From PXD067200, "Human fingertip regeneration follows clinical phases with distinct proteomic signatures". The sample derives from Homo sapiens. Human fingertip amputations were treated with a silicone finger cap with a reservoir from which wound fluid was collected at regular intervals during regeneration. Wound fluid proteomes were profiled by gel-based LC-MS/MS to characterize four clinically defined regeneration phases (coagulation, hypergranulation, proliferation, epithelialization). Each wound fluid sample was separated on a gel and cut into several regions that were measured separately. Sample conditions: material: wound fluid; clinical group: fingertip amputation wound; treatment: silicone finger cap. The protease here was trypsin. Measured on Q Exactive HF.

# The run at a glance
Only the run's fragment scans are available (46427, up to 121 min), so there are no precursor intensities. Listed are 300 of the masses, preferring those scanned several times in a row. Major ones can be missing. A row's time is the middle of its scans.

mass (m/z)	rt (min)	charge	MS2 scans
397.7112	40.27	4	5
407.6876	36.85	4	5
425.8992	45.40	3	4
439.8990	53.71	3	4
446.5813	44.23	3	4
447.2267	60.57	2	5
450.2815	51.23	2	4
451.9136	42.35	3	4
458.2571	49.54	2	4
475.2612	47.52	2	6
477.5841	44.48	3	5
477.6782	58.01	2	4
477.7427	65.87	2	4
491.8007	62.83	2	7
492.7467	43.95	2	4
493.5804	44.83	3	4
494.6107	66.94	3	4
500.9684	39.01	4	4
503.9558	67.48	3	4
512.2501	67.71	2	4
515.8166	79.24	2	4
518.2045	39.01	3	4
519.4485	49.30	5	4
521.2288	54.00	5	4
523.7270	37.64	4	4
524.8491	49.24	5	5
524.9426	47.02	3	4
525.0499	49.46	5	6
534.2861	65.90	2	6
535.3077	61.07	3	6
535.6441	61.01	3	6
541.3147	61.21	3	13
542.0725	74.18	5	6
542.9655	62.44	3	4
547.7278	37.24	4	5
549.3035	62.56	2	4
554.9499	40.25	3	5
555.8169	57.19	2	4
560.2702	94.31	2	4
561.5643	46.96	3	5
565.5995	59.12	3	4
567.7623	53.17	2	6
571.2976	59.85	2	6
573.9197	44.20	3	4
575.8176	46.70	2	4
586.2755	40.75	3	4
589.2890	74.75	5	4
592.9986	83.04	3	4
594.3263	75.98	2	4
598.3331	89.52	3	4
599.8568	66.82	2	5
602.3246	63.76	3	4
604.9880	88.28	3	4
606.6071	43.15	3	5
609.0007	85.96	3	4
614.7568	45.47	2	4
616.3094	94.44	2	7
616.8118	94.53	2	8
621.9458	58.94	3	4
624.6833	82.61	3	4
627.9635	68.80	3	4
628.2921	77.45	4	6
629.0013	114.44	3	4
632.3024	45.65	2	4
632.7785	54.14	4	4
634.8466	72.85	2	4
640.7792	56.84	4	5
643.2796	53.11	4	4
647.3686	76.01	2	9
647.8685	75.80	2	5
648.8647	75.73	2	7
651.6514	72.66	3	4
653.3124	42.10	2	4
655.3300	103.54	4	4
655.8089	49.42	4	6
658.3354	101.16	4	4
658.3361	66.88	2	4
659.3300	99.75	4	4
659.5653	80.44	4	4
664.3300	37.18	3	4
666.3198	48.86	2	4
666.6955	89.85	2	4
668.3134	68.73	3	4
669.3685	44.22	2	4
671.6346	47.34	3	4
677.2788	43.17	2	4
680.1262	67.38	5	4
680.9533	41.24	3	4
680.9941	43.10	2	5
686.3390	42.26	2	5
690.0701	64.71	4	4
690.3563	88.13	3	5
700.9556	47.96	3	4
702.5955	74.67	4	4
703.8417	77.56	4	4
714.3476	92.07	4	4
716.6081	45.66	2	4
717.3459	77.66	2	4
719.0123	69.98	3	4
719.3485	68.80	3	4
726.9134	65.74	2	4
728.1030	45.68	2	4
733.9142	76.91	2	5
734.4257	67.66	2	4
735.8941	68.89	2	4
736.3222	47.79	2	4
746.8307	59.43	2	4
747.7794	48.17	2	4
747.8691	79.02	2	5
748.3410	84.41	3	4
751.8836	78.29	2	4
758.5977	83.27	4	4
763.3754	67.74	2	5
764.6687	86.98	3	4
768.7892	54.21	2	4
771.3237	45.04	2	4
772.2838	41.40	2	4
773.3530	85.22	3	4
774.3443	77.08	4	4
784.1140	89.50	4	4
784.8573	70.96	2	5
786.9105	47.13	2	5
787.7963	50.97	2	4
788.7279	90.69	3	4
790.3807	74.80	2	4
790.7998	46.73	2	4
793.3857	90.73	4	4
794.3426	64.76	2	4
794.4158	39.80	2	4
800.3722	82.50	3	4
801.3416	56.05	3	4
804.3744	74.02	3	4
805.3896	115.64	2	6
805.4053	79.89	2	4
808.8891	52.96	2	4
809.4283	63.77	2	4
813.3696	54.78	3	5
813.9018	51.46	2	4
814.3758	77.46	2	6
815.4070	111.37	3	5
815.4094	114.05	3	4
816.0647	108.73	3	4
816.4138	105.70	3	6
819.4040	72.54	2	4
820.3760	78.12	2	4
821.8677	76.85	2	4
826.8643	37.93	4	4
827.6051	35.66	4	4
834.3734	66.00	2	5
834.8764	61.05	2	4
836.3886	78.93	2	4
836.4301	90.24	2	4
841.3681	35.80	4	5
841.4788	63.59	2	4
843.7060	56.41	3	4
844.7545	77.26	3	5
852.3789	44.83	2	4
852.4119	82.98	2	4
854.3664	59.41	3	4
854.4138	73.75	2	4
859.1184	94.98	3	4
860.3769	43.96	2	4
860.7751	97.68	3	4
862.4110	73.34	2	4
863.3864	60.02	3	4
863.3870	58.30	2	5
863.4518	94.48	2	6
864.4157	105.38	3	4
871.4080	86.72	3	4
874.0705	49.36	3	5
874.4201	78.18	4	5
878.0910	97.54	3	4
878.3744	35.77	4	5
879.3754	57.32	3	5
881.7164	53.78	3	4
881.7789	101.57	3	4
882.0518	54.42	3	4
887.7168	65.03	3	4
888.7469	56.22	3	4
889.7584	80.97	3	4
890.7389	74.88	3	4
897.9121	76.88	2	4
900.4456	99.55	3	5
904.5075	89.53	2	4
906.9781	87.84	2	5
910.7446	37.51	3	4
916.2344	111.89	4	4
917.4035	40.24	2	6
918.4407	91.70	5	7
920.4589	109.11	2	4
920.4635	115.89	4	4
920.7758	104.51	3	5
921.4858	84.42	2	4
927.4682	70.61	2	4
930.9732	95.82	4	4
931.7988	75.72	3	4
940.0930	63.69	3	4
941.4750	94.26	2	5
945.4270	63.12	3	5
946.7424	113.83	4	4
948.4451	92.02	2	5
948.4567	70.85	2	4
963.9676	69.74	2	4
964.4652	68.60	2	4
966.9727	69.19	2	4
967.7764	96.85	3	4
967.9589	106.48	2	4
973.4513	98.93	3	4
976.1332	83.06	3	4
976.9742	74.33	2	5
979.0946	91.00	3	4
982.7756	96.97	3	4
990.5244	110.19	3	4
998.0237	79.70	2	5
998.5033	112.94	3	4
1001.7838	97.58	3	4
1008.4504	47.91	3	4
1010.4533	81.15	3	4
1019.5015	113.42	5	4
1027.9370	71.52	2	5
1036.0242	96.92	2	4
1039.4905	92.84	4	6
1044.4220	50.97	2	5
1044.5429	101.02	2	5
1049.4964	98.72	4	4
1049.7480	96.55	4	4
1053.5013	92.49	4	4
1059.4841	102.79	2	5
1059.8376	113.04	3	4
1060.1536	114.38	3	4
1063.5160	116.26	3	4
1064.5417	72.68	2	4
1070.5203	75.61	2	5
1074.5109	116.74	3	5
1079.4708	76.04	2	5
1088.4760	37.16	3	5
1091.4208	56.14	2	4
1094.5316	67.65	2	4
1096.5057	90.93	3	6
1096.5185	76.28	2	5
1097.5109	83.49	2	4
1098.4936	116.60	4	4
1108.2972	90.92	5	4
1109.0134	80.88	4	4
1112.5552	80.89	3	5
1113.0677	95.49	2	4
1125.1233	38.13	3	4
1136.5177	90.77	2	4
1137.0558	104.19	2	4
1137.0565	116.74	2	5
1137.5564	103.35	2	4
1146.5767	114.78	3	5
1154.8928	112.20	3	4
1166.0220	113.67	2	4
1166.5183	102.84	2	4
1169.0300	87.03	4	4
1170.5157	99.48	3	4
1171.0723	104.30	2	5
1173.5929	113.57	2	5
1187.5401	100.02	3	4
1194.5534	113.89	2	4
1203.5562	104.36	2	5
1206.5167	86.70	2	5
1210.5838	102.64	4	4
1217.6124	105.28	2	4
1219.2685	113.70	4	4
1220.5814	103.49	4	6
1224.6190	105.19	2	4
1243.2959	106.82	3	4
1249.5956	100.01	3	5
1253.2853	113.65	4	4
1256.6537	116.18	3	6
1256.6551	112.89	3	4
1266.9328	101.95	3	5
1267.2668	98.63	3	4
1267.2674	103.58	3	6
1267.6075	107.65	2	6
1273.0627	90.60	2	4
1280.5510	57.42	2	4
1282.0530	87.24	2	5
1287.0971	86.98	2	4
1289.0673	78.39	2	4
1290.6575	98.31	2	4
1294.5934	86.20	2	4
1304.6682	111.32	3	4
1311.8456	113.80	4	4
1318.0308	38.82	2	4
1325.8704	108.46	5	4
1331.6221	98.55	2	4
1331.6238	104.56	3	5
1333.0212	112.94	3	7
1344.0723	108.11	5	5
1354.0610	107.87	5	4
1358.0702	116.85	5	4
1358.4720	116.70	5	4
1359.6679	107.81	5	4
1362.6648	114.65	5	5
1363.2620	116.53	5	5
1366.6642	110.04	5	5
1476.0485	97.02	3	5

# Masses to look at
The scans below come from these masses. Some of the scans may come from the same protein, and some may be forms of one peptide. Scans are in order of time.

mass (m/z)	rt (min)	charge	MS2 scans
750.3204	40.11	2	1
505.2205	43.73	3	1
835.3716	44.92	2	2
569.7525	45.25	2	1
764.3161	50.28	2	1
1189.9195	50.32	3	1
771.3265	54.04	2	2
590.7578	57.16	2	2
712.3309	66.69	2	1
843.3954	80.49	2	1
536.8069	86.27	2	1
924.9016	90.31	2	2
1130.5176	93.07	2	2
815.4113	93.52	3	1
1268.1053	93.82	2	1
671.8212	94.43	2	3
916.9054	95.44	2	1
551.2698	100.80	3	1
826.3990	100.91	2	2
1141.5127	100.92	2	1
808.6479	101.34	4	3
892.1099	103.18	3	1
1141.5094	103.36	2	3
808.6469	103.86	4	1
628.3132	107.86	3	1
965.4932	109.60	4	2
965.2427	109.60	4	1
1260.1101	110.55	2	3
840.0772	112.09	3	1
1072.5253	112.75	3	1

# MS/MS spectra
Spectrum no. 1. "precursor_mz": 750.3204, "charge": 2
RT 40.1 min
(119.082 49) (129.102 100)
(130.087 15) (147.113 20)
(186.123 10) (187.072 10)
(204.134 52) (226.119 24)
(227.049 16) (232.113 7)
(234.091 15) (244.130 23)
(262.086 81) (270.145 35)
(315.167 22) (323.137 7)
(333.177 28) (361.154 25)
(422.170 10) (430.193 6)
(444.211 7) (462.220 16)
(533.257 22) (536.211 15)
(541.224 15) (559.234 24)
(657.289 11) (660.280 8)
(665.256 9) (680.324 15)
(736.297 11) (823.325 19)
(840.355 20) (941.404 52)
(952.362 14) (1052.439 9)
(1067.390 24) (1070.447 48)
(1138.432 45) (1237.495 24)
Leading candidate: ADDKETC[Carbamidomethyl]FAEEGK (confidence 99%)
Source protein: Albumin (ALB, P02768)
Ion assignments: y1-H2O = 129.102; y1-NH3 = 130.087; y1 = 147.113; y2-H2O = 186.123; b2 = 187.072; y2 = 204.134; int(DK) = 244.130; y3-H2O = 315.167; y3 = 333.177; b4 = 430.193; y4-H2O = 444.211; y4 = 462.220; y5 = 533.257; b5-H2O = 541.224; b5 = 559.234; y11++ = 657.289; b6 = 660.280; y6 = 680.324; y7-NH3 = 823.325; y7 = 840.355; y8 = 941.404; y9-H2O = 1052.439; y9 = 1070.447
Another precursor seems to contribute: TC[Carbamidomethyl]VADESAENC[Carbamidomethyl]DK/2 at m/z 749.79, with b2 = 262.086; b3 = 361.154; y3 = 422.170; y4 = 536.211; y5 = 665.256; y6 = 736.297; y8 = 952.362; y9 = 1067.390; y10 = 1138.432; y11 = 1237.495

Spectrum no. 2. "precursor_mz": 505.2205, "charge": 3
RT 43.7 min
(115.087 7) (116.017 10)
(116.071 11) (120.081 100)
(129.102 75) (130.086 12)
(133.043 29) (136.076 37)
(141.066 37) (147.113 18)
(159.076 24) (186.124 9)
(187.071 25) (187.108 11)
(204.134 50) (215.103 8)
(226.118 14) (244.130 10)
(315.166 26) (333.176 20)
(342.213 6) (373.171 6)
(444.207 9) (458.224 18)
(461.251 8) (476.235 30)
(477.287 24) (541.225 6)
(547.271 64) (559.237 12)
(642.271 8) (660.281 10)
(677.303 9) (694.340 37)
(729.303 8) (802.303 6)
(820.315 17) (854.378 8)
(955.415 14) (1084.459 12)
Against scan 1, the neutral mass is about 14.01 Da heavier. Shared peaks include that scan's b2, b5, b6, y1, y2 and y3. Moved by the same mass: that scan's y4 to 476.235, y5 to 547.271, y6 to 694.340, y7 to 854.378, y8 to 955.415.
Leading candidate: ADDKETC[Carbamidomethyl]FAE[Methyl]EGK (confidence 90%)
Source protein: Albumin (ALB, P02768)
Ion assignments: imm(F) = 120.081; y1-H2O = 129.102; y1-NH3 = 130.086; imm(C(cam)) = 133.043; y1 = 147.113; a2 = 159.076; y2-H2O = 186.124; b2 = 187.071; y2-NH3 = 187.108; y2 = 204.134; int(AE[Methyl]) = 215.103; int(DK) = 244.130; y3-H2O = 315.166; y3 = 333.176; int(DKE) = 373.171; y4-H2O = 458.224; y4 = 476.235; b5-H2O = 541.225; y5 = 547.271; b5 = 559.237; b6-H2O = 642.271; b6 = 660.281; y6 = 694.340; b7-H2O = 802.303; b7 = 820.315; y7 = 854.378; y8 = 955.415; y9 = 1084.459

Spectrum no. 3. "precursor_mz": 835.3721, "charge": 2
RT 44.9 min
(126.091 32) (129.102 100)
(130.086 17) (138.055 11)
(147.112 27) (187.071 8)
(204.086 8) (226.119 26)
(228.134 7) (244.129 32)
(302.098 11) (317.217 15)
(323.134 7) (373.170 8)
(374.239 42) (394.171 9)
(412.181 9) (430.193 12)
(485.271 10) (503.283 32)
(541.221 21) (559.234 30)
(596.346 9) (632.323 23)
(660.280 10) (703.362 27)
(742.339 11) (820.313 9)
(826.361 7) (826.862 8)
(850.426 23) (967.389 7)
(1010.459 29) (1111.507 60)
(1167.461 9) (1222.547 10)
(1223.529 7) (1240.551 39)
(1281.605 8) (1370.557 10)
Relative to scan 1, the neutral mass is about 170.10 Da heavier. Shared peaks include that scan's b2, b4, b5, b6 and y1. Shifted by that mass: scan 1's y2 to 374.239 (y3 here), y3 to 503.283 (y4 here), y4 to 632.323 (y5 here), y5 to 703.362 (y6 here), y6 to 850.426 (y7 here).
Leading candidate: ADDKETC[Carbamidomethyl]FAEEGK[Acetyl]K (confidence 90%)
Source protein: Albumin (ALB, P02768)
Ion assignments: imm(K(ac)-NH3) = 126.091; y1-H2O = 129.102; y1-NH3 = 130.086; y1 = 147.112; b2 = 187.071; int(GK[Acetyl]) = 228.134; int(DK) = 244.129; b3 = 302.098; y2 = 317.217; int(DKE) = 373.170; y3 = 374.239; b4-H2O = 412.181; b4 = 430.193; y4-H2O = 485.271; y4 = 503.283; b5-H2O = 541.221; b5 = 559.234; y5 = 632.323; b6 = 660.280; y6 = 703.362; y12++ = 742.339; b7 = 820.313; precursor-H2O++ = 826.361; precursor-NH3++ = 826.862; y7 = 850.426; b8 = 967.389; y8 = 1010.459; y9 = 1111.507; b10 = 1167.461; y10-H2O = 1222.547; y10-NH3 = 1223.529; y10 = 1240.551

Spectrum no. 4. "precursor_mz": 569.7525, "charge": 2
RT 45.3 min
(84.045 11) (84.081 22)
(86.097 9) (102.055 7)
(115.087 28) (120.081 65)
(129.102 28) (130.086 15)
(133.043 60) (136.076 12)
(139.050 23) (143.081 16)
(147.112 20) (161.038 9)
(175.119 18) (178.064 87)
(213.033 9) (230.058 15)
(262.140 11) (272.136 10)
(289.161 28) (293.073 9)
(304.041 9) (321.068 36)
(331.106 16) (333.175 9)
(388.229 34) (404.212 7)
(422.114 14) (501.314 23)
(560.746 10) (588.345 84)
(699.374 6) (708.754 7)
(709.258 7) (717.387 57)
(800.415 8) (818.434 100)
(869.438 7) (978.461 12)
Leading candidate: C[Carbamidomethyl]C[Carbamidomethyl]TESLVNR (confidence 99%)
Source protein: Albumin (ALB, P02768)
Ion assignments: imm(E-H2O) = 84.045; imm(L/I) = 86.097; imm(E) = 102.055; a1 = 133.043; y1 = 175.119; y2-NH3 = 272.136; y2 = 289.161; a2 = 293.073; b2 = 321.068; y3 = 388.229; b3 = 422.114; y4 = 501.314; precursor-H2O++ = 560.746; y5 = 588.345; y6-H2O = 699.374; y6 = 717.387; y7 = 818.434; y8 = 978.461

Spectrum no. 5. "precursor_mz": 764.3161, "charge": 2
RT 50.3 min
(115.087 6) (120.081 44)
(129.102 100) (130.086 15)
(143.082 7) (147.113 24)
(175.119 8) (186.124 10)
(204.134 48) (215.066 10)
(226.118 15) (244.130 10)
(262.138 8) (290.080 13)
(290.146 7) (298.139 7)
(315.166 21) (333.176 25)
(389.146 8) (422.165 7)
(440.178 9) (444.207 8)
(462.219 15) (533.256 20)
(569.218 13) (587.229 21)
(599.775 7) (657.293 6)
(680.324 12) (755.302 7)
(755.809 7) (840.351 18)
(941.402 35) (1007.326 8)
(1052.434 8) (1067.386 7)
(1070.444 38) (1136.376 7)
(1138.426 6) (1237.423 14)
Compared with scan 1, this peptide measures about 27.99 Da heavier. The peaks in common include that scan's y3, y4, y5, y6, y7, y8, y9 and y11++. Moved by the same mass: that scan's b2 to 215.066, b5 to 587.229.
Leading candidate: [Formyl]-ADDKETC[Carbamidomethyl]FAEEGK (confidence 90%)
Source protein: Albumin (ALB, P02768)
Ion assignments: imm(F) = 120.081; y1-H2O = 129.102; y1-NH3 = 130.086; y1 = 147.113; y2-H2O = 186.124; y2 = 204.134; b2 = 215.066; int(DK) = 244.130; y3-H2O = 315.166; y3 = 333.176; b4-H2O = 440.178; y4-H2O = 444.207; y4 = 462.219; y5 = 533.256; b5-H2O = 569.218; b5 = 587.229; y10++ = 599.775; y11++ = 657.293; y6 = 680.324; precursor-NH3++ = 755.809; y7 = 840.351; y8 = 941.402; y9-H2O = 1052.434; y9 = 1070.444

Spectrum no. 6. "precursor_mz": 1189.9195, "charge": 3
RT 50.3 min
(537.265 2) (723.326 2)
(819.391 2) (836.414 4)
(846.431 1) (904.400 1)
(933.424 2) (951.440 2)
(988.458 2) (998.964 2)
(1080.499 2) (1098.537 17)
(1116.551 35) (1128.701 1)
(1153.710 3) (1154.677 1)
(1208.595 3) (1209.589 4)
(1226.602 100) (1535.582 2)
Leading candidate: unidentified

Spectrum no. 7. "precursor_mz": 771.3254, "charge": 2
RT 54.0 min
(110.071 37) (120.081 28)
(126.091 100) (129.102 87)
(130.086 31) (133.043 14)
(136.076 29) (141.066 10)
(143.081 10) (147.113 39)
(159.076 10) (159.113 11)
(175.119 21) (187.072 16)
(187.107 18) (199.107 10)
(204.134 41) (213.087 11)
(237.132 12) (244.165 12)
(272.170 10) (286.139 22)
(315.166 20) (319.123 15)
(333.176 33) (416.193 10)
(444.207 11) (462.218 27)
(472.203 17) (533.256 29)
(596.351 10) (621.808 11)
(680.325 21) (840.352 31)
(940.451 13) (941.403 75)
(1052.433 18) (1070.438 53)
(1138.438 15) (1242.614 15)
Compared with scan 1, the neutral mass is about 42.01 Da heavier. Recurring here: scan 1's y2, y3, y4, y5, y6, y7, y8 and y9. Shifted by that mass: that scan's b4 to 472.203.
Leading candidate: ADDK[Acetyl]ETC[Carbamidomethyl]FAEEGK (confidence 75%) or [Acetyl]-ADDKETC[Carbamidomethyl]FAEEGK (confidence 10%)
Source protein: Albumin (ALB, P02768)
Ion assignments (best match): imm(F) = 120.081; imm(K(ac)-NH3) = 126.091; y1-H2O = 129.102; y1-NH3 = 130.086; imm(C(cam)) = 133.043; y1 = 147.113; a2 = 159.076; b2 = 187.072; y2-NH3 = 187.107; y2 = 204.134; int(DK[Acetyl]) = 286.139; y3-H2O = 315.166; y3 = 333.176; y4-H2O = 444.207; y4 = 462.218; b4 = 472.203; y5 = 533.256; y6 = 680.325; y7 = 840.352; y8 = 941.403; y9-H2O = 1052.433; y9 = 1070.438

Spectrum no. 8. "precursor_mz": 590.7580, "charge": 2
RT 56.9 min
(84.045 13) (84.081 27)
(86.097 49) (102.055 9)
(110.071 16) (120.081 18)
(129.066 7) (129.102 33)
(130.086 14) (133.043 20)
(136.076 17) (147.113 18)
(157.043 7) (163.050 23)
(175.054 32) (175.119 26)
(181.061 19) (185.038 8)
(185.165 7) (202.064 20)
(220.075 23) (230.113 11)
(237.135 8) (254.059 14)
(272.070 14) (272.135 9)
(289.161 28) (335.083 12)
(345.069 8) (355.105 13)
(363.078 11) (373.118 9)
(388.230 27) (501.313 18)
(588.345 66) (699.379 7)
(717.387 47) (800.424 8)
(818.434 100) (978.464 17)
Relative to scan 4, this peptide measures about 42.01 Da heavier. Shared peaks include scan 4's y1, y2, y3, y4, y5, y6, y7 and y8. Shifted by that mass: scan 4's b2 to 363.078.
Leading candidate: [Acetyl]-C[Carbamidomethyl]C[Carbamidomethyl]TESLVNR (confidence 90%)
Source protein: Albumin (ALB, P02768)
Ion assignments: imm(E-H2O) = 84.045; imm(L/I) = 86.097; imm(E) = 102.055; imm(C(cam)) = 133.043; a1 = 175.054; y1 = 175.119; y2-NH3 = 272.135; y2 = 289.161; a2 = 335.083; b2-H2O = 345.069; b2 = 363.078; y3 = 388.230; y4 = 501.313; y5 = 588.345; y6-H2O = 699.379; y6 = 717.387; y7-H2O = 800.424; y7 = 818.434; y8 = 978.464

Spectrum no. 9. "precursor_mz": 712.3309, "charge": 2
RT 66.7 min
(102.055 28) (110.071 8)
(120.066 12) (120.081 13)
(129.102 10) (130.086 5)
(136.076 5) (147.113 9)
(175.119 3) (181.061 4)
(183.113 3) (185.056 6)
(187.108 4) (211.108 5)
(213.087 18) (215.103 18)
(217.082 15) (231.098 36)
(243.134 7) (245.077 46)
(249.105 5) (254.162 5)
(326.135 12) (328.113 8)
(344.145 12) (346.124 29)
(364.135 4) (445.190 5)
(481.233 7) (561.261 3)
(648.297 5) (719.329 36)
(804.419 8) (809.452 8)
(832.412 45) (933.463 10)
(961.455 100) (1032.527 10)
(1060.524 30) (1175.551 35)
Leading candidate: RPC[Carbamidomethyl]FSALEVDET (confidence 99%)
Source protein: Albumin (ALB, P02768)
Ion assignments: y1-H2O = 102.055; y1 = 120.066; imm(F) = 120.081; int(VD-CO) = 187.108; int(VD) = 215.103; int(DE-CO) = 217.082; y2-H2O = 231.098; int(LE) = 243.134; int(DE) = 245.077; y2 = 249.105; b2 = 254.162; int(EVD-H2O) = 326.135; int(EVD) = 344.145; y3-H2O = 346.124; y3 = 364.135; y4-H2O = 445.190; b8++ = 481.233; b4 = 561.261; b5 = 648.297; b6 = 719.329; a7 = 804.419; b7 = 832.412; a8 = 933.463; b8 = 961.455; a9 = 1032.527; b9 = 1060.524; b10 = 1175.551

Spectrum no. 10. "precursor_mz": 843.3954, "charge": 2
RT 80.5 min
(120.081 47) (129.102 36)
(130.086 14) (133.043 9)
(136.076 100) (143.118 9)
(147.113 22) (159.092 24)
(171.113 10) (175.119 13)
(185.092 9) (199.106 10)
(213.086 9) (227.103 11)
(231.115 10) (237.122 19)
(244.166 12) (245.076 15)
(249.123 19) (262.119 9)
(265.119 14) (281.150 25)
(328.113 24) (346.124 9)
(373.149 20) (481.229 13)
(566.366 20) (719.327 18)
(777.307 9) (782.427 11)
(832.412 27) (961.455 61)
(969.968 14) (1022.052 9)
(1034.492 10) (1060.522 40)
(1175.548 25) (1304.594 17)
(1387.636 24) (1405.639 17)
Relative to scan 9, the neutral mass is about 262.13 Da heavier. The peaks in common include that scan's b6, b7, b8, b8++, b9 and b10.
Leading candidate: RPC[Carbamidomethyl]FSALEVDETYV (confidence 99%)
Source protein: Albumin (ALB, P02768)
Ion assignments: imm(F) = 120.081; imm(C(cam)) = 133.043; imm(Y) = 136.076; int(TY-CO) = 237.122; int(DE) = 245.076; int(TY) = 265.119; y2 = 281.150; int(DET-H2O) = 328.113; int(DET) = 346.124; b8++ = 481.229; b6 = 719.327; b7 = 832.412; b8 = 961.455; b9 = 1060.522; b10 = 1175.548; b11 = 1304.594; b12-H2O = 1387.636; b12 = 1405.639

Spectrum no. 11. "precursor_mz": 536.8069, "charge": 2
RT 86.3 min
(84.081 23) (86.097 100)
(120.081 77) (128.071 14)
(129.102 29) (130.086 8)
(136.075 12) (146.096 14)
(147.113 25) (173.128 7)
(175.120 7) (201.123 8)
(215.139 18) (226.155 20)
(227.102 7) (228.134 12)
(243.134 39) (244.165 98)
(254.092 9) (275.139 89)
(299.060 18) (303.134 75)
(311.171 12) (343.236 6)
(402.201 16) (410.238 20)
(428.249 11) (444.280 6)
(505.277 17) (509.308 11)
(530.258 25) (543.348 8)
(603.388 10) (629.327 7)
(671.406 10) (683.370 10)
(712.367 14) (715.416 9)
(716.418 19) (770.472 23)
Leading candidate: GSSAVLNVTPK (confidence 50%)
Source protein: DENN domain-containing protein 3 (DENND3, A2RUS2), if the peptide is right
Ion assignments: imm(K-NH3) = 84.081; imm(L/I) = 86.097; y1-H2O = 129.102; y1-NH3 = 130.086; y1 = 147.113; y2-H2O = 226.155; y2 = 244.165; b4 = 303.134; b5 = 402.201; int(LNVT) = 428.249; y4 = 444.280; b7 = 629.327; y6 = 671.406; y7 = 770.472

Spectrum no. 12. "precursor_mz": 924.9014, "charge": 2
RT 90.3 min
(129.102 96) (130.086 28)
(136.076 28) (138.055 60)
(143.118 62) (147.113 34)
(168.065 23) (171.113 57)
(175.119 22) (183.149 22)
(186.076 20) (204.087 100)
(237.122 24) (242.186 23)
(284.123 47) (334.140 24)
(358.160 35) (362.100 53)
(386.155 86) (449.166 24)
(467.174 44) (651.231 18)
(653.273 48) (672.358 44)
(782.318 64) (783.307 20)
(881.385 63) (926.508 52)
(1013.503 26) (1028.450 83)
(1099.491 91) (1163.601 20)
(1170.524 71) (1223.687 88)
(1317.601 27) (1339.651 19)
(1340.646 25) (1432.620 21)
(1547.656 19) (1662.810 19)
Leading candidate: AVMDDFAAFVEK[Carboxymethyl]C[Carbamidomethyl]C[Carbamidomethyl]K (confidence 75%)
Source protein: Albumin (ALB, P02768), if the peptide is right
Ion assignments: y1-H2O = 129.102; y1-NH3 = 130.086; a2 = 143.118; y1 = 147.113; b2 = 171.113; int(DFA) = 334.140; int(MDD) = 362.100; y3-H2O = 449.166; y3 = 467.174; y4 = 653.273; y5 = 782.318; y6 = 881.385; y7 = 1028.450; y8 = 1099.491; y9 = 1170.524; y10 = 1317.601; y11 = 1432.620; y12 = 1547.656

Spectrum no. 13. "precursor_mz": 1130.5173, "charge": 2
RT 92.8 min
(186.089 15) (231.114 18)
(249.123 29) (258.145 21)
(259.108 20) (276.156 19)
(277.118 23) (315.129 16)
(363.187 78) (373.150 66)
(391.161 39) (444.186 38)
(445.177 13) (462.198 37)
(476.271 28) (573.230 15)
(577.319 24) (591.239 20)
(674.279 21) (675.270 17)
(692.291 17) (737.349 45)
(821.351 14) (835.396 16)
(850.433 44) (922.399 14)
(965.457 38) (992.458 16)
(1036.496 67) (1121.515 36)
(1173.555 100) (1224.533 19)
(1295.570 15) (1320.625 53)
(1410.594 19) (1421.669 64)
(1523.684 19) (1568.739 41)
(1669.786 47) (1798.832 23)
Leading candidate: EFNAETFTFHADIC[Carbamidomethyl]TLSEK (confidence 99%)
Source protein: Albumin (ALB, P02768)
Ion assignments: int(NA) = 186.089; a2 = 249.123; y2-H2O = 258.145; b2-H2O = 259.108; y2 = 276.156; b2 = 277.118; int(NAE) = 315.129; y3 = 363.187; b3-H2O = 373.150; b3 = 391.161; b4-H2O = 444.186; b4 = 462.198; y4 = 476.271; b5-H2O = 573.230; y5 = 577.319; b5 = 591.239; b6-H2O = 674.279; b6 = 692.291; y6 = 737.349; b7-H2O = 821.351; y14++ = 835.396; y7 = 850.433; b8-H2O = 922.399; y8 = 965.457; y17++ = 992.458; y9 = 1036.496; precursor-H2O++ = 1121.515; y10 = 1173.555; b10 = 1224.533; b11 = 1295.570; y11 = 1320.625; b12 = 1410.594; y12 = 1421.669; b13 = 1523.684; y13 = 1568.739; y14 = 1669.786; y15 = 1798.832

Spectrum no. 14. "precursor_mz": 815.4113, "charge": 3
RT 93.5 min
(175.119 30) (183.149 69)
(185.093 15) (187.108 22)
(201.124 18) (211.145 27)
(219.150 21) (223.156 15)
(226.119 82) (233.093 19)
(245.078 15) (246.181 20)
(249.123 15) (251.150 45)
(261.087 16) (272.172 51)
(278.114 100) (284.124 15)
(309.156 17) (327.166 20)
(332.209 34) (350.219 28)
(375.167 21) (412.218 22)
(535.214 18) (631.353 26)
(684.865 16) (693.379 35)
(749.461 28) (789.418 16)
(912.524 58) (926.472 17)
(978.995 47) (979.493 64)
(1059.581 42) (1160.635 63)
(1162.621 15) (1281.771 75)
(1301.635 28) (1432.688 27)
Leading candidate: YNPIPSVQLMGNGFHFLAGEPR (confidence 90%)
Source protein: Complement component C6 (C6, P13671)
Ion assignments: y1 = 175.119; b2-NH3 = 261.087; y2 = 272.172; b2 = 278.114; int(GEP) = 284.124; b3 = 375.167; int(PSVQ) = 412.218; y7 = 789.418; y8 = 926.472; y18++ = 978.995; y18++ 13C = 979.493; y12 = 1301.635; y13 = 1432.688
Another precursor seems to contribute: EDPQTFYYAVAVVK/2 at m/z 815.41, with b2 = 245.078; y2 = 246.181; y7 = 749.461; y8 = 912.524; y9 = 1059.581; y10 = 1160.635

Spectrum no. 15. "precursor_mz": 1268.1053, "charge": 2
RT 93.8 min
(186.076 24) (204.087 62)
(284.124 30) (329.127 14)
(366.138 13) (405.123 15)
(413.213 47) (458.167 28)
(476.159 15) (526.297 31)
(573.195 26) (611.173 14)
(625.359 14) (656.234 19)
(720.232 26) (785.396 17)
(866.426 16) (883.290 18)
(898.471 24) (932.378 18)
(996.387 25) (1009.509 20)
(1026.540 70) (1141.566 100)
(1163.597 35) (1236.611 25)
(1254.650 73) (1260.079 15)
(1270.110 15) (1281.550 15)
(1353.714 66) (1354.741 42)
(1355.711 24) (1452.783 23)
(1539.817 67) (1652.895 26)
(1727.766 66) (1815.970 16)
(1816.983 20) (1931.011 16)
Leading candidate: M[Oxidation]PC[Carbamidomethyl]AEDYLSVVLN[Deamidated]QLC[Carbamidomethyl]VLHEK (confidence 95%) or MP[Oxidation]C[Carbamidomethyl]AEDYLSVVLN[Deamidated]QLC[Carbamidomethyl]VLHEK (confidence 5%)
Source protein: Albumin (ALB, P02768)
Ion assignments (best match): int(PC[Carbamidomethyl]A) = 329.127; b3 = 405.123; y3 = 413.213; int(PC[Carbamidomethyl]AE) = 458.167; b4 = 476.159; y4 = 526.297; int(PC[Carbamidomethyl]AED) = 573.195; y5 = 625.359; b6-CH4SO = 656.234; b6 = 720.232; y6 = 785.396; b7 = 883.290; y7 = 898.471; b8-CH4SO = 932.378; b8 = 996.387; y8-NH3 = 1009.509; y8 = 1026.540; y9 = 1141.566; y10 = 1254.650; b11 = 1281.550; y11 = 1353.714; y12 = 1452.783; y13 = 1539.817; y14 = 1652.895; y15 = 1815.970; y15 13C = 1816.983; y16 = 1931.011

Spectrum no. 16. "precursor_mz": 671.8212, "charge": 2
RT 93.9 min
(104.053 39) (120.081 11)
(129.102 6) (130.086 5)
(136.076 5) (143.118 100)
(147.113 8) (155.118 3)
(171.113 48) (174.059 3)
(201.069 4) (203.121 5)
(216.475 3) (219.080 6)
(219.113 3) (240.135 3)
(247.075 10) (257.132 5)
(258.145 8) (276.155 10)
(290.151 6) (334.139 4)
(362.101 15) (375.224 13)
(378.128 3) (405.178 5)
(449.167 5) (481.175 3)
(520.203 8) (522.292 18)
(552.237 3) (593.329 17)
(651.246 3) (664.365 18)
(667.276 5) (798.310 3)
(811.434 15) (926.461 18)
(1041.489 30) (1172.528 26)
Leading candidate: AVMDDFAAFVEK (confidence 99%)
Source protein: Albumin (ALB, P02768)
Ion assignments: imm(M) = 104.053; imm(F) = 120.081; y1-H2O = 129.102; y1-NH3 = 130.086; a2 = 143.118; y1 = 147.113; b2 = 171.113; int(MD-CO) = 219.080; int(FA) = 219.113; int(MD) = 247.075; y2-H2O = 258.145; y2 = 276.155; int(FAA) = 290.151; int(DFA) = 334.139; int(MDD) = 362.101; y3 = 375.224; int(DDF) = 378.128; int(DFAA) = 405.178; int(DDFA) = 449.167; y4 = 522.292; y5 = 593.329; y6 = 664.365; y7 = 811.434; y8 = 926.461; y9 = 1041.489; y10 = 1172.528

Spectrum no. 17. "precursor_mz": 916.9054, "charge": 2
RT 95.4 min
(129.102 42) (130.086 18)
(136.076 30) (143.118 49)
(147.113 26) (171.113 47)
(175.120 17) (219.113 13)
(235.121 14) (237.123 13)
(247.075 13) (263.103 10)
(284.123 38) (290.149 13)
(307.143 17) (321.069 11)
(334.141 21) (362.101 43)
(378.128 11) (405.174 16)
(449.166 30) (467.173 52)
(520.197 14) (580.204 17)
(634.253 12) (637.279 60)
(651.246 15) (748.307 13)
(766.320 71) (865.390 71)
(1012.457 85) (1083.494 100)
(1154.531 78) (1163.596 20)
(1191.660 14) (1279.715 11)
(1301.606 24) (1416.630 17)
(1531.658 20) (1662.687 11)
Compared with scan 16, the neutral mass is about 490.17 Da heavier. The peaks in common include that scan's b2 and y1. Moved by the same mass: that scan's y2 to 766.320 (y5 here), y3 to 865.390 (y6 here), y4 to 1012.457 (y7 here), y5 to 1083.494 (y8 here), y6 to 1154.531 (y9 here).
Leading candidate: AVMDDFAAFVEK[Acetyl]C[Carbamidomethyl]C[Carbamidomethyl]K (confidence 90%)
Source protein: Albumin (ALB, P02768)
Ion assignments: y1-H2O = 129.102; y1-NH3 = 130.086; a2 = 143.118; y1 = 147.113; b2 = 171.113; int(FA) = 219.113; int(MD) = 247.075; int(DF) = 263.103; int(FAA) = 290.149; y2 = 307.143; int(C[Carbamidomethyl]C[Carbamidomethyl]) = 321.069; int(DFA) = 334.141; int(MDD) = 362.101; int(DDF) = 378.128; int(DFAA) = 405.174; y3-H2O = 449.166; y3 = 467.173; y4 = 637.279; y5-H2O = 748.307; y5 = 766.320; y6 = 865.390; y7 = 1012.457; y8 = 1083.494; y9 = 1154.531; y10 = 1301.606; y11 = 1416.630; y12 = 1531.658; y13 = 1662.687

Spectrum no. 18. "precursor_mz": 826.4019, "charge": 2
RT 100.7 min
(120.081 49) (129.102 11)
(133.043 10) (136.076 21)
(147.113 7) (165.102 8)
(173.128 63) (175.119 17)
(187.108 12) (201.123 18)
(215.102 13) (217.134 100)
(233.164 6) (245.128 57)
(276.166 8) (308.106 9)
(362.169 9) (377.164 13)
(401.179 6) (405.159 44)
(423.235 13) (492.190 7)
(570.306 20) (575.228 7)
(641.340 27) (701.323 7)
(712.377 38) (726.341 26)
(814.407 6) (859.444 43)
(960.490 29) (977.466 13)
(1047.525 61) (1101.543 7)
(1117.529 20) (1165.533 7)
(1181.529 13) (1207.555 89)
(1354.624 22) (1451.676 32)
Leading candidate: TVPFC[Carbamidomethyl]STFAAFFTR (confidence 99%)
Source protein: Transketolase (TKT, P29401)
Ion assignments: imm(F) = 120.081; imm(C(cam)) = 133.043; a2 = 173.128; y1 = 175.119; b2 = 201.123; int(PF-CO) = 217.134; int(PF) = 245.128; y2 = 276.166; int(FC[Carbamidomethyl]) = 308.106; int(PFC[Carbamidomethyl]) = 405.159; y3 = 423.235; int(PFC[Carbamidomethyl]S) = 492.190; y4 = 570.306; y5 = 641.340; y6 = 712.377; y12++ = 726.341; y7 = 859.444; y8 = 960.490; y9 = 1047.525; y10 = 1207.555; y11 = 1354.624; y12 = 1451.676

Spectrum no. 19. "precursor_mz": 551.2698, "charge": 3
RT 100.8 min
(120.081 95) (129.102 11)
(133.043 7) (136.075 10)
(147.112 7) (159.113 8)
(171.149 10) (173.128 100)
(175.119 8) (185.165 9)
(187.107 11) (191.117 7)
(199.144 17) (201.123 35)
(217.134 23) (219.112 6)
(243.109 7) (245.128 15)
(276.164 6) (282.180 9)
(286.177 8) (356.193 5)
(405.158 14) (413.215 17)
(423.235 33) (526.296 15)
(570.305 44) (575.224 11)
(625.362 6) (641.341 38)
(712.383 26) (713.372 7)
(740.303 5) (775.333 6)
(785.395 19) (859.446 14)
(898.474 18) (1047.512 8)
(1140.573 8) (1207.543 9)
The same neutral mass as scan 18, in a different charge state and at about the same time. Recurring here: scan 18's y2, y3, y4, y5, y6, y7, y9 and y10.
Leading candidate: TVPFC[Carbamidomethyl]STFAAFFTR (confidence 99%)
Source protein: Transketolase (TKT, P29401)
Ion assignments: imm(F) = 120.081; imm(C(cam)) = 133.043; a2 = 173.128; y1 = 175.119; int(FA-CO) = 191.117; b2 = 201.123; int(PF-CO) = 217.134; int(FA) = 219.112; int(PF) = 245.128; y2 = 276.164; int(PFC[Carbamidomethyl]) = 405.158; y3 = 423.235; y4 = 570.305; y5 = 641.341; y6 = 712.383; int(PFC[Carbamidomethyl]STF) = 740.303; b7-H2O = 775.333; y7 = 859.446; y9 = 1047.512; y10 = 1207.543

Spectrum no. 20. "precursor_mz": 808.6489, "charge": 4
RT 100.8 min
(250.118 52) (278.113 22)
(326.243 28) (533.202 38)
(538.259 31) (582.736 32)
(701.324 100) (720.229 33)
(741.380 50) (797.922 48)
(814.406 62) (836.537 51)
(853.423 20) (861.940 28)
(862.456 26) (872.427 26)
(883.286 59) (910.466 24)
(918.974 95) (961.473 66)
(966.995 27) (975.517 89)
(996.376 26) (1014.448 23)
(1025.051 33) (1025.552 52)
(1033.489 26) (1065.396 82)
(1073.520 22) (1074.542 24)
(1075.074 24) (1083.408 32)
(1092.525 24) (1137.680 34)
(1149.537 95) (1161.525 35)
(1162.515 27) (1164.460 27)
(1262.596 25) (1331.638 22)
Leading candidate: M[Oxidation]PC[Carbamidomethyl]AEDYLSVVLNQLC[Carbamidomethyl]VLHEK[Trimethyl]TPVSDR (confidence 30%)
Source protein: Albumin (ALB, P02768), if the peptide is right
Ion assignments: b6 = 720.229; b21+++ = 853.423; y14++ = 862.456; b7 = 883.286; y15-H2O++ = 910.466; b8 = 996.376; y17++ = 1025.552; b9-H2O = 1065.396; y18++ = 1075.074; b9 = 1083.408; b10-H2O = 1164.460

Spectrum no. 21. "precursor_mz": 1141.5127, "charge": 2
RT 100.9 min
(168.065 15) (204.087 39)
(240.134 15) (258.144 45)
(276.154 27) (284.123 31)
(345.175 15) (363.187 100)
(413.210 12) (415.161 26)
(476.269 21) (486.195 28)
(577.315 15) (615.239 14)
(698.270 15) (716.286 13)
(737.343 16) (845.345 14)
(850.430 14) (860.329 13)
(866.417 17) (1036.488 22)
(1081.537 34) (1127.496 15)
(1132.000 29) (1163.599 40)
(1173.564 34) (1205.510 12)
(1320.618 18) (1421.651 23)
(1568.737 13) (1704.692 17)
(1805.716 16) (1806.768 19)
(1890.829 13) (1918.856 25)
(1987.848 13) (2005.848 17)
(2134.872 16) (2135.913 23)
Against scan 13, the neutral mass is about 21.99 Da heavier. The peaks in common include that scan's y5, y6, y7, y9, y10, y11, y12 and y13.
Leading candidate: EFNAETFTFHADIC[Carbamidomethyl]TLSEK and a sodium ion in place of a proton (+21.982 Da), position not fixed by the fragments (confidence 90%)
Source protein: Albumin (ALB, P02768)
Ion assignments: y2-H2O = 258.144; y2 = 276.154; y3-H2O = 345.175; y3 = 363.187; y4 = 476.269; y5 = 577.315; b10-NH3++ = 615.239; y6 = 737.343; y7 = 850.430; y9 = 1036.488; y10 = 1173.564; y11 = 1320.618; y12 = 1421.651; y13 = 1568.737; b15 = 1806.768; y17-H2O = 1987.848; b18 = 2135.913

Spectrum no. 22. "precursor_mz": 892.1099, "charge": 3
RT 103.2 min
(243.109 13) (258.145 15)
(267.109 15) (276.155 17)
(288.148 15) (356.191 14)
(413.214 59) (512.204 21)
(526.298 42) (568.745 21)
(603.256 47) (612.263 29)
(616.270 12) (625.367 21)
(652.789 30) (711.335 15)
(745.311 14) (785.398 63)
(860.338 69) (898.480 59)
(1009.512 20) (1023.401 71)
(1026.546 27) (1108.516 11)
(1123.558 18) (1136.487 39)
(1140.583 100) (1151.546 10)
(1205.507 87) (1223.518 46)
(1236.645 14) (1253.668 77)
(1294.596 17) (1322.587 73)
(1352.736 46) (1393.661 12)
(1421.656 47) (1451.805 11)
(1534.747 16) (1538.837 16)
Against scan 15, this peptide measures about 139.11 Da heavier. Recurring here: that scan's y3, y4, y5, y6, y7 and y8.
Leading candidate: RMPC[Carbamidomethyl]AEDYLSVVLNQLC[Carbamidomethyl]VLHEK (confidence 99%)
Source protein: Albumin (ALB, P02768)
Ion assignments: int(NQ) = 243.109; y2-H2O = 258.145; int(HE) = 267.109; y2 = 276.155; b2 = 288.148; int(LNQ) = 356.191; y3 = 413.214; b8++ = 512.204; y4 = 526.298; b9++ = 568.745; b10-H2O++ = 603.256; b10++ = 612.263; b5 = 616.270; y5 = 625.367; b11-H2O++ = 652.789; b12++ = 711.335; b6 = 745.311; y6 = 785.398; b7 = 860.338; y7 = 898.480; y8-NH3 = 1009.512; b8 = 1023.401; y8 = 1026.546; y9-NH3 = 1123.558; b9 = 1136.487; y9 = 1140.583; b10-H2O = 1205.507; b10 = 1223.518; y10-NH3 = 1236.645; y10 = 1253.668; a11 = 1294.596; b11 = 1322.587; y11 = 1352.736; a12 = 1393.661; b12 = 1421.656; y12 = 1451.805; b13 = 1534.747; y13 = 1538.837

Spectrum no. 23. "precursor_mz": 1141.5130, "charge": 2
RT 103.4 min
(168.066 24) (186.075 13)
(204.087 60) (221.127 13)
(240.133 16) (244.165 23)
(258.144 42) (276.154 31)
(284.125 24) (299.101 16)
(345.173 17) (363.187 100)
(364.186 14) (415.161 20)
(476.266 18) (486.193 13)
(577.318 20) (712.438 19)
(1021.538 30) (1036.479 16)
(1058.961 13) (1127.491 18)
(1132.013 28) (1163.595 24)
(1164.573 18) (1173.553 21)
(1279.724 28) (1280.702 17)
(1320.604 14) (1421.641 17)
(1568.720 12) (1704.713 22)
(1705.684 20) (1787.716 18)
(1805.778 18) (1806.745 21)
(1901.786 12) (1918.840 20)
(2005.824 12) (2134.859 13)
The same precursor as scan 21, but 2 min later. A modification may sit on another residue here, which would move the fragments between the two sites. The peaks in common include scan 21's y2, y3, y4, y5, y9, y10, y11 and y13.
Leading candidate: EFNAETFTFHADIC[Carbamidomethyl]TLSEK + a sodium ion in place of a proton (+21.982 Da) (site open) (confidence 90%)
Source protein: Albumin (ALB, P02768)
Ion assignments: y2-H2O = 258.144; y2 = 276.154; b2 = 299.101; y3-H2O = 345.173; y3 = 363.187; y4 = 476.266; y5 = 577.318; y9 = 1036.479; y10 = 1173.553; y11 = 1320.604; y13 = 1568.720; b14 = 1705.684; b15 = 1806.745; b16-H2O = 1901.786

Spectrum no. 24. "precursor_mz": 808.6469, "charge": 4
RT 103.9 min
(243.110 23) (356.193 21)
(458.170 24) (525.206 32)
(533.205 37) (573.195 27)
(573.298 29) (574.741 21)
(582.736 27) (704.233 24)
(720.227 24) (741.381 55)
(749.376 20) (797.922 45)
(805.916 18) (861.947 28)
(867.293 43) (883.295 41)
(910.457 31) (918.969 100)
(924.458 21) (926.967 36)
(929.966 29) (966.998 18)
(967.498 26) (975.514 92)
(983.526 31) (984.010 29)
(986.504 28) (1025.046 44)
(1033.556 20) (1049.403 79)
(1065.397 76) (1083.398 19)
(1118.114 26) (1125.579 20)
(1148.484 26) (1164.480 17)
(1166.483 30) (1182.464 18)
Leading candidate: no peptide assigned

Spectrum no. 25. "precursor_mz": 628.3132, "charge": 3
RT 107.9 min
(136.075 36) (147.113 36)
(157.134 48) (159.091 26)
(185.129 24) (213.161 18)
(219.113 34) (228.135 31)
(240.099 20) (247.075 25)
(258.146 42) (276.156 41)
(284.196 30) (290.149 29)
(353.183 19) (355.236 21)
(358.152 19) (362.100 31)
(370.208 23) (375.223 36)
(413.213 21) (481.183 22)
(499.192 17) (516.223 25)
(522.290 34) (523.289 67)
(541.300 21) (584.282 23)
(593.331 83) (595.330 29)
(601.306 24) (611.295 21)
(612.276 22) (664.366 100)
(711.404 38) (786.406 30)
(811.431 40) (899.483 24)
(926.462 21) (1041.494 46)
Against scan 16, this peptide measures about 540.29 Da heavier. Recurring here: scan 16's y2, y3, y4, y5, y6, y7, y8 and y9. Shifted by that mass: scan 16's b2 to 711.404 (b6 here).
Leading candidate: EQLK[Acetyl]AVMDDFAAFVEK (confidence 90%)
Source protein: Albumin (ALB, P02768)
Ion assignments: y1 = 147.113; int(FA) = 219.113; b2-H2O = 240.099; int(MD) = 247.075; y2-H2O = 258.146; y2 = 276.156; int(LK[Acetyl]) = 284.196; int(FAA) = 290.149; b3-H2O = 353.183; int(LK[Acetyl]A) = 355.236; int(MDD) = 362.100; y3 = 375.223; b7-NH3++ = 413.213; y4 = 522.290; b4-H2O = 523.289; b4 = 541.300; y5 = 593.331; y6 = 664.366; b6 = 711.404; y7 = 811.431; y8 = 926.462; y9 = 1041.494

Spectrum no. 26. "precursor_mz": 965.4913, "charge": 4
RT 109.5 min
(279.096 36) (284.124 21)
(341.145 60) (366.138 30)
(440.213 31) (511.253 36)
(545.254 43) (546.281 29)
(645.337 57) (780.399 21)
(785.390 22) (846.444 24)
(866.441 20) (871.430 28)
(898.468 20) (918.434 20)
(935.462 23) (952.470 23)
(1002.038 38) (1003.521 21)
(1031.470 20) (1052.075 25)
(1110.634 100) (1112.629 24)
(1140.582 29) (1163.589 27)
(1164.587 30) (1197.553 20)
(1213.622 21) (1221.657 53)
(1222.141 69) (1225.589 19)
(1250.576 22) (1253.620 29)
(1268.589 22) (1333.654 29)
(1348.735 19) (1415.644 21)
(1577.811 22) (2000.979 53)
Leading candidate: FGSTRGAGTVFDAFPDQ[Deamidated]VAIQLNDTHPALAIPELMR via the M+2 peak (confidence 30%) or FGSTRGAGTVFDAFPDQVAIQLNDTHPALAIPELMR via the M+3 peak (confidence 15%) or FGSTRGAGTVFDAFPDQVAIQLN[Deamidated]DTHPALAIPELMR via the M+2 peak (confidence 10%)
Source protein: Glycogen phosphorylase, liver form (PYGL, P06737), if the peptide is right
Ion assignments (best match): y5 = 645.337; y14-H2O++ = 780.399; y18++ = 1002.038; y10 = 1110.634; b22++ = 1140.582; y21-H2O++ = 1164.587; y22-NH3++ = 1213.622; y22++ = 1222.141; b13-NH3 = 1250.576; y12 = 1348.735; y14 = 1577.811

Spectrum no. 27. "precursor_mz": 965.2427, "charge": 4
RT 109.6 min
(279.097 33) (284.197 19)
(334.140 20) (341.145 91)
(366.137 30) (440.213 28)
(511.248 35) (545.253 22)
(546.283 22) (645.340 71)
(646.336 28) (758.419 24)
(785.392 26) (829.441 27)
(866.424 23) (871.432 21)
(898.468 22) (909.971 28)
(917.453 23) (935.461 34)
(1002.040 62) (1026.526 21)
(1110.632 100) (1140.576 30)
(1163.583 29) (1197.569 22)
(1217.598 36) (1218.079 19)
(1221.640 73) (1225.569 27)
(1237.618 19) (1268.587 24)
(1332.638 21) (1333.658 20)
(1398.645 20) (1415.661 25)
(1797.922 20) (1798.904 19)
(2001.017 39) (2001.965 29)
Leading candidate: FGSTRGAGTVFDAFPDQVAIQLNDTHPALAIPELMR via the M+2 peak (confidence 60%)
Source protein: Glycogen phosphorylase, liver form (PYGL, P06737), if the peptide is right
Ion assignments: int(VAI) = 284.197; int(FDA) = 334.140; int(PDQ) = 341.145; int(PDQV) = 440.213; int(PDQVA) = 511.248; y5 = 645.340; y6 = 758.419; y16++ = 909.971; b10-NH3 = 917.453; y18++ = 1002.040; y10 = 1110.632; y22++ = 1221.640

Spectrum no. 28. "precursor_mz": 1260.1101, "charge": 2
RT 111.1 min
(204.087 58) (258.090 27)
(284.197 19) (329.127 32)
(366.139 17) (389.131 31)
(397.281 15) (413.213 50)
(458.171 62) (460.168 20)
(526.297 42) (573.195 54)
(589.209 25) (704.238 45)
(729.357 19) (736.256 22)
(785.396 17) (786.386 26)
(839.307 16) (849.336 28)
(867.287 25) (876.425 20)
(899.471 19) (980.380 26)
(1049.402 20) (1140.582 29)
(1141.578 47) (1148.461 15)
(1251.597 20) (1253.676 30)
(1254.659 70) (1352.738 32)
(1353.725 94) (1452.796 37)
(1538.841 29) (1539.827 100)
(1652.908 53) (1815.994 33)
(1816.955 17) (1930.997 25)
Leading candidate: MPC[Carbamidomethyl]AEDYLSVVLN[Deamidated]QLC[Carbamidomethyl]VLHEK (confidence 50%) or MPC[Carbamidomethyl]AEDYLSVVLNQ[Deamidated]LC[Carbamidomethyl]VLHEK (confidence 25%)
Source protein: Albumin (ALB, P02768), if the peptide is right
Ion assignments (best match): int(PC[Carbamidomethyl]) = 258.090; int(PC[Carbamidomethyl]A) = 329.127; b3 = 389.131; y3 = 413.213; int(PC[Carbamidomethyl]AE) = 458.171; b4 = 460.168; y4 = 526.297; int(PC[Carbamidomethyl]AED) = 573.195; b5 = 589.209; b6 = 704.238; int(PC[Carbamidomethyl]AEDY) = 736.256; y6 = 785.396; a7 = 839.307; b7 = 867.287; y15-H2O++ = 899.471; b8 = 980.380; b9-H2O = 1049.402; y9 = 1141.578; b10-H2O = 1148.461; precursor-NH3++ = 1251.597; y10 = 1254.659; y11 = 1353.725; y12 = 1452.796; y13 = 1539.827; y14 = 1652.908; y15 = 1815.994; y16 = 1930.997

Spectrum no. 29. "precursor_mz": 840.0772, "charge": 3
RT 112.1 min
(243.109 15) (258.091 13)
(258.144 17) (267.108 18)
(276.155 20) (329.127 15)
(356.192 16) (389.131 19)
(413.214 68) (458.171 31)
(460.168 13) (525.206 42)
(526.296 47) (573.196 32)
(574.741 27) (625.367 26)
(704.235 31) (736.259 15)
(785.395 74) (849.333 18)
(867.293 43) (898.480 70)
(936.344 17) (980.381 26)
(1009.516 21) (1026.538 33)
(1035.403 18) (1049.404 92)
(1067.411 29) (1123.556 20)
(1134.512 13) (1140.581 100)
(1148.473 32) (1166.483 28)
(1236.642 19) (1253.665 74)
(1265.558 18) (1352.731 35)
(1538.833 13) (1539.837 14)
Relative to scan 22, this peptide measures about 156.10 Da lighter. Shared peaks include scan 22's y5, y6, y7, y8, y9, y10, y11 and y13. Shifted by that mass: scan 22's b5 to 460.168 (b4 here), b7 to 704.235 (b6 here), b8 to 867.293 (b7 here), b9 to 980.381 (b8 here), b10 to 1067.411 (b9 here).
Leading candidate: MPC[Carbamidomethyl]AEDYLSVVLNQLC[Carbamidomethyl]VLHEK (confidence 95%)
Source protein: Albumin (ALB, P02768)
Ion assignments: int(NQ) = 243.109; int(PC[Carbamidomethyl]) = 258.091; y2-H2O = 258.144; int(HE) = 267.108; y2 = 276.155; int(PC[Carbamidomethyl]A) = 329.127; int(LNQ) = 356.192; b3 = 389.131; y3 = 413.214; int(PC[Carbamidomethyl]AE) = 458.171; b4 = 460.168; y4 = 526.296; int(PC[Carbamidomethyl]AED) = 573.196; y5 = 625.367; b6 = 704.235; int(PC[Carbamidomethyl]AEDY) = 736.259; y6 = 785.395; b7 = 867.293; y7 = 898.480; b8 = 980.381; y8-NH3 = 1009.516; y8 = 1026.538; b9-H2O = 1049.404; b9 = 1067.411; y9-NH3 = 1123.556; y9 = 1140.581; b10-H2O = 1148.473; b10 = 1166.483; y10-NH3 = 1236.642; y10 = 1253.665; b11 = 1265.558; y11 = 1352.731; y13 = 1538.833; y13 13C = 1539.837

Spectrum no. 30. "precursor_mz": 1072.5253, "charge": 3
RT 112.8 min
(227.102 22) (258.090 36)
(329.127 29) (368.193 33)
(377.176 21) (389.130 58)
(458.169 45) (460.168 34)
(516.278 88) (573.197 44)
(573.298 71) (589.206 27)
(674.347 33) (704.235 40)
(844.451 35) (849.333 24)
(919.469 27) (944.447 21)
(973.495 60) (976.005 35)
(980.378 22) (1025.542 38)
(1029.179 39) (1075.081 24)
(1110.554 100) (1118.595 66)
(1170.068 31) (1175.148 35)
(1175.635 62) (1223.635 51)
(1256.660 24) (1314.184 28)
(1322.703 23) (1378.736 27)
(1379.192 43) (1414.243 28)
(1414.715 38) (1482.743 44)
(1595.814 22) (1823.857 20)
Against scan 29, this peptide measures about 697.34 Da heavier. Shared peaks include scan 29's b3, b4, b6 and b8. Moved by the same mass: scan 29's y2 to 973.495 (y8 here), y3 to 1110.554 (y9 here), y4 to 1223.635 (y10 here), y5 to 1322.703 (y11 here), y6 to 1482.743 (y12 here).
Leading candidate: MPC[Carbamidomethyl]AEDYLSVVLNQLC[Carbamidomethyl]VLHEK[Acetyl]TPVSDR (confidence 90%)
Source protein: Albumin (ALB, P02768)
Ion assignments: int(PC[Carbamidomethyl]) = 258.090; int(PC[Carbamidomethyl]A) = 329.127; y3 = 377.176; b3 = 389.130; int(PC[Carbamidomethyl]AE) = 458.169; b4 = 460.168; int(PC[Carbamidomethyl]AED) = 573.197; y5 = 573.298; b5 = 589.206; y6 = 674.347; b6 = 704.235; y7 = 844.451; y15++ = 919.469; y8 = 973.495; y16++ = 976.005; b8 = 980.378; y17++ = 1025.542; y18++ = 1075.081; y9 = 1110.554; y19++ = 1118.595; y20++ = 1175.148; y10 = 1223.635; y21++ = 1256.660; y22++ = 1314.184; y11 = 1322.703; y12 = 1482.743; y13 = 1595.814

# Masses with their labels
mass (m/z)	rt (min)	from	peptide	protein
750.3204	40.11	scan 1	ADDKETC[Carbamidomethyl]FAEEGK	ALB
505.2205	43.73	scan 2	ADDKETC[Carbamidomethyl]FAE[Methyl]EGK	ALB
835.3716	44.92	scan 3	ADDKETC[Carbamidomethyl]FAEEGK[Acetyl]K	ALB
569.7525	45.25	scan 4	C[Carbamidomethyl]C[Carbamidomethyl]TESLVNR	ALB
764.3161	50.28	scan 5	[Formyl]-ADDKETC[Carbamidomethyl]FAEEGK	ALB
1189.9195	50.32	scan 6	not assigned	-
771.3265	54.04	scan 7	ADDK[Acetyl]ETC[Carbamidomethyl]FAEEGK (site uncertain)	ALB
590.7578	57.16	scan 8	[Acetyl]-C[Carbamidomethyl]C[Carbamidomethyl]TESLVNR	ALB
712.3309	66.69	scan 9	RPC[Carbamidomethyl]FSALEVDET	ALB
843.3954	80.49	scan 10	RPC[Carbamidomethyl]FSALEVDETYV	ALB
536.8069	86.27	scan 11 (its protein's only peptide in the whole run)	GSSAVLNVTPK (only a guess)	DENND3, if the peptide is right (rests on one peptide)
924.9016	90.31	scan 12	AVMDDFAAFVEK[Carboxymethyl]C[Carbamidomethyl]C[Carbamidomethyl]K (uncertain)	ALB, if the peptide is right
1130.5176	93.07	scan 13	EFNAETFTFHADIC[Carbamidomethyl]TLSEK	ALB
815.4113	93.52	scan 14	YNPIPSVQLMGNGFHFLAGEPR	C6
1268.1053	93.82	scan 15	M[Oxidation]PC[Carbamidomethyl]AEDYLSVVLN[Deamidated]QLC[Carbamidomethyl]VLHEK (site uncertain)	ALB
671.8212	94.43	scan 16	AVMDDFAAFVEK	ALB
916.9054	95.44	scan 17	AVMDDFAAFVEK[Acetyl]C[Carbamidomethyl]C[Carbamidomethyl]K	ALB
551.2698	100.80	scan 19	TVPFC[Carbamidomethyl]STFAAFFTR	TKT
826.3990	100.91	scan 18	TVPFC[Carbamidomethyl]STFAAFFTR	TKT
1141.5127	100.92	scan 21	EFNAETFTFHADIC[Carbamidomethyl]TLSEK plus a sodium ion in place of a proton (+21.982 Da), site not determined	ALB
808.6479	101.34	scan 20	M[Oxidation]PC[Carbamidomethyl]AEDYLSVVLNQLC[Carbamidomethyl]VLHEK[Trimethyl]TPVSDR (only a guess)	ALB, if the peptide is right
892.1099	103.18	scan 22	RMPC[Carbamidomethyl]AEDYLSVVLNQLC[Carbamidomethyl]VLHEK	ALB
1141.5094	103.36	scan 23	EFNAETFTFHADIC[Carbamidomethyl]TLSEK plus a sodium ion in place of a proton (+21.982 Da), site not determined	ALB
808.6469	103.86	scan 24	not assigned	-
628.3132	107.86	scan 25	EQLK[Acetyl]AVMDDFAAFVEK	ALB
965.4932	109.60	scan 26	FGSTRGAGTVFDAFPDQ[Deamidated]VAIQLNDTHPALAIPELMR via the M+2 peak (only a guess)	PYGL, if the peptide is right
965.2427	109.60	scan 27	FGSTRGAGTVFDAFPDQVAIQLNDTHPALAIPELMR via the M+2 peak (uncertain)	PYGL, if the peptide is right
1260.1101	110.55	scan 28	MPC[Carbamidomethyl]AEDYLSVVLN[Deamidated]QLC[Carbamidomethyl]VLHEK (only a guess)	ALB, if the peptide is right
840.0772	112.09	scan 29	MPC[Carbamidomethyl]AEDYLSVVLNQLC[Carbamidomethyl]VLHEK	ALB
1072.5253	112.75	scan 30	MPC[Carbamidomethyl]AEDYLSVVLNQLC[Carbamidomethyl]VLHEK[Acetyl]TPVSDR	ALB

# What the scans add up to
- Scans 1, 2, 3, 4, 5, 7, 8, 9, 10, 13, 15, 16, 17, 21, 22, 23, 25, 29 and 30: 12 peptides of Albumin (ALB, P02768). These scans cover residues 469-496, 500-522, 525-543 and 566-598 of its 609 residues. Scans 12, 20 and 28 may belong here too.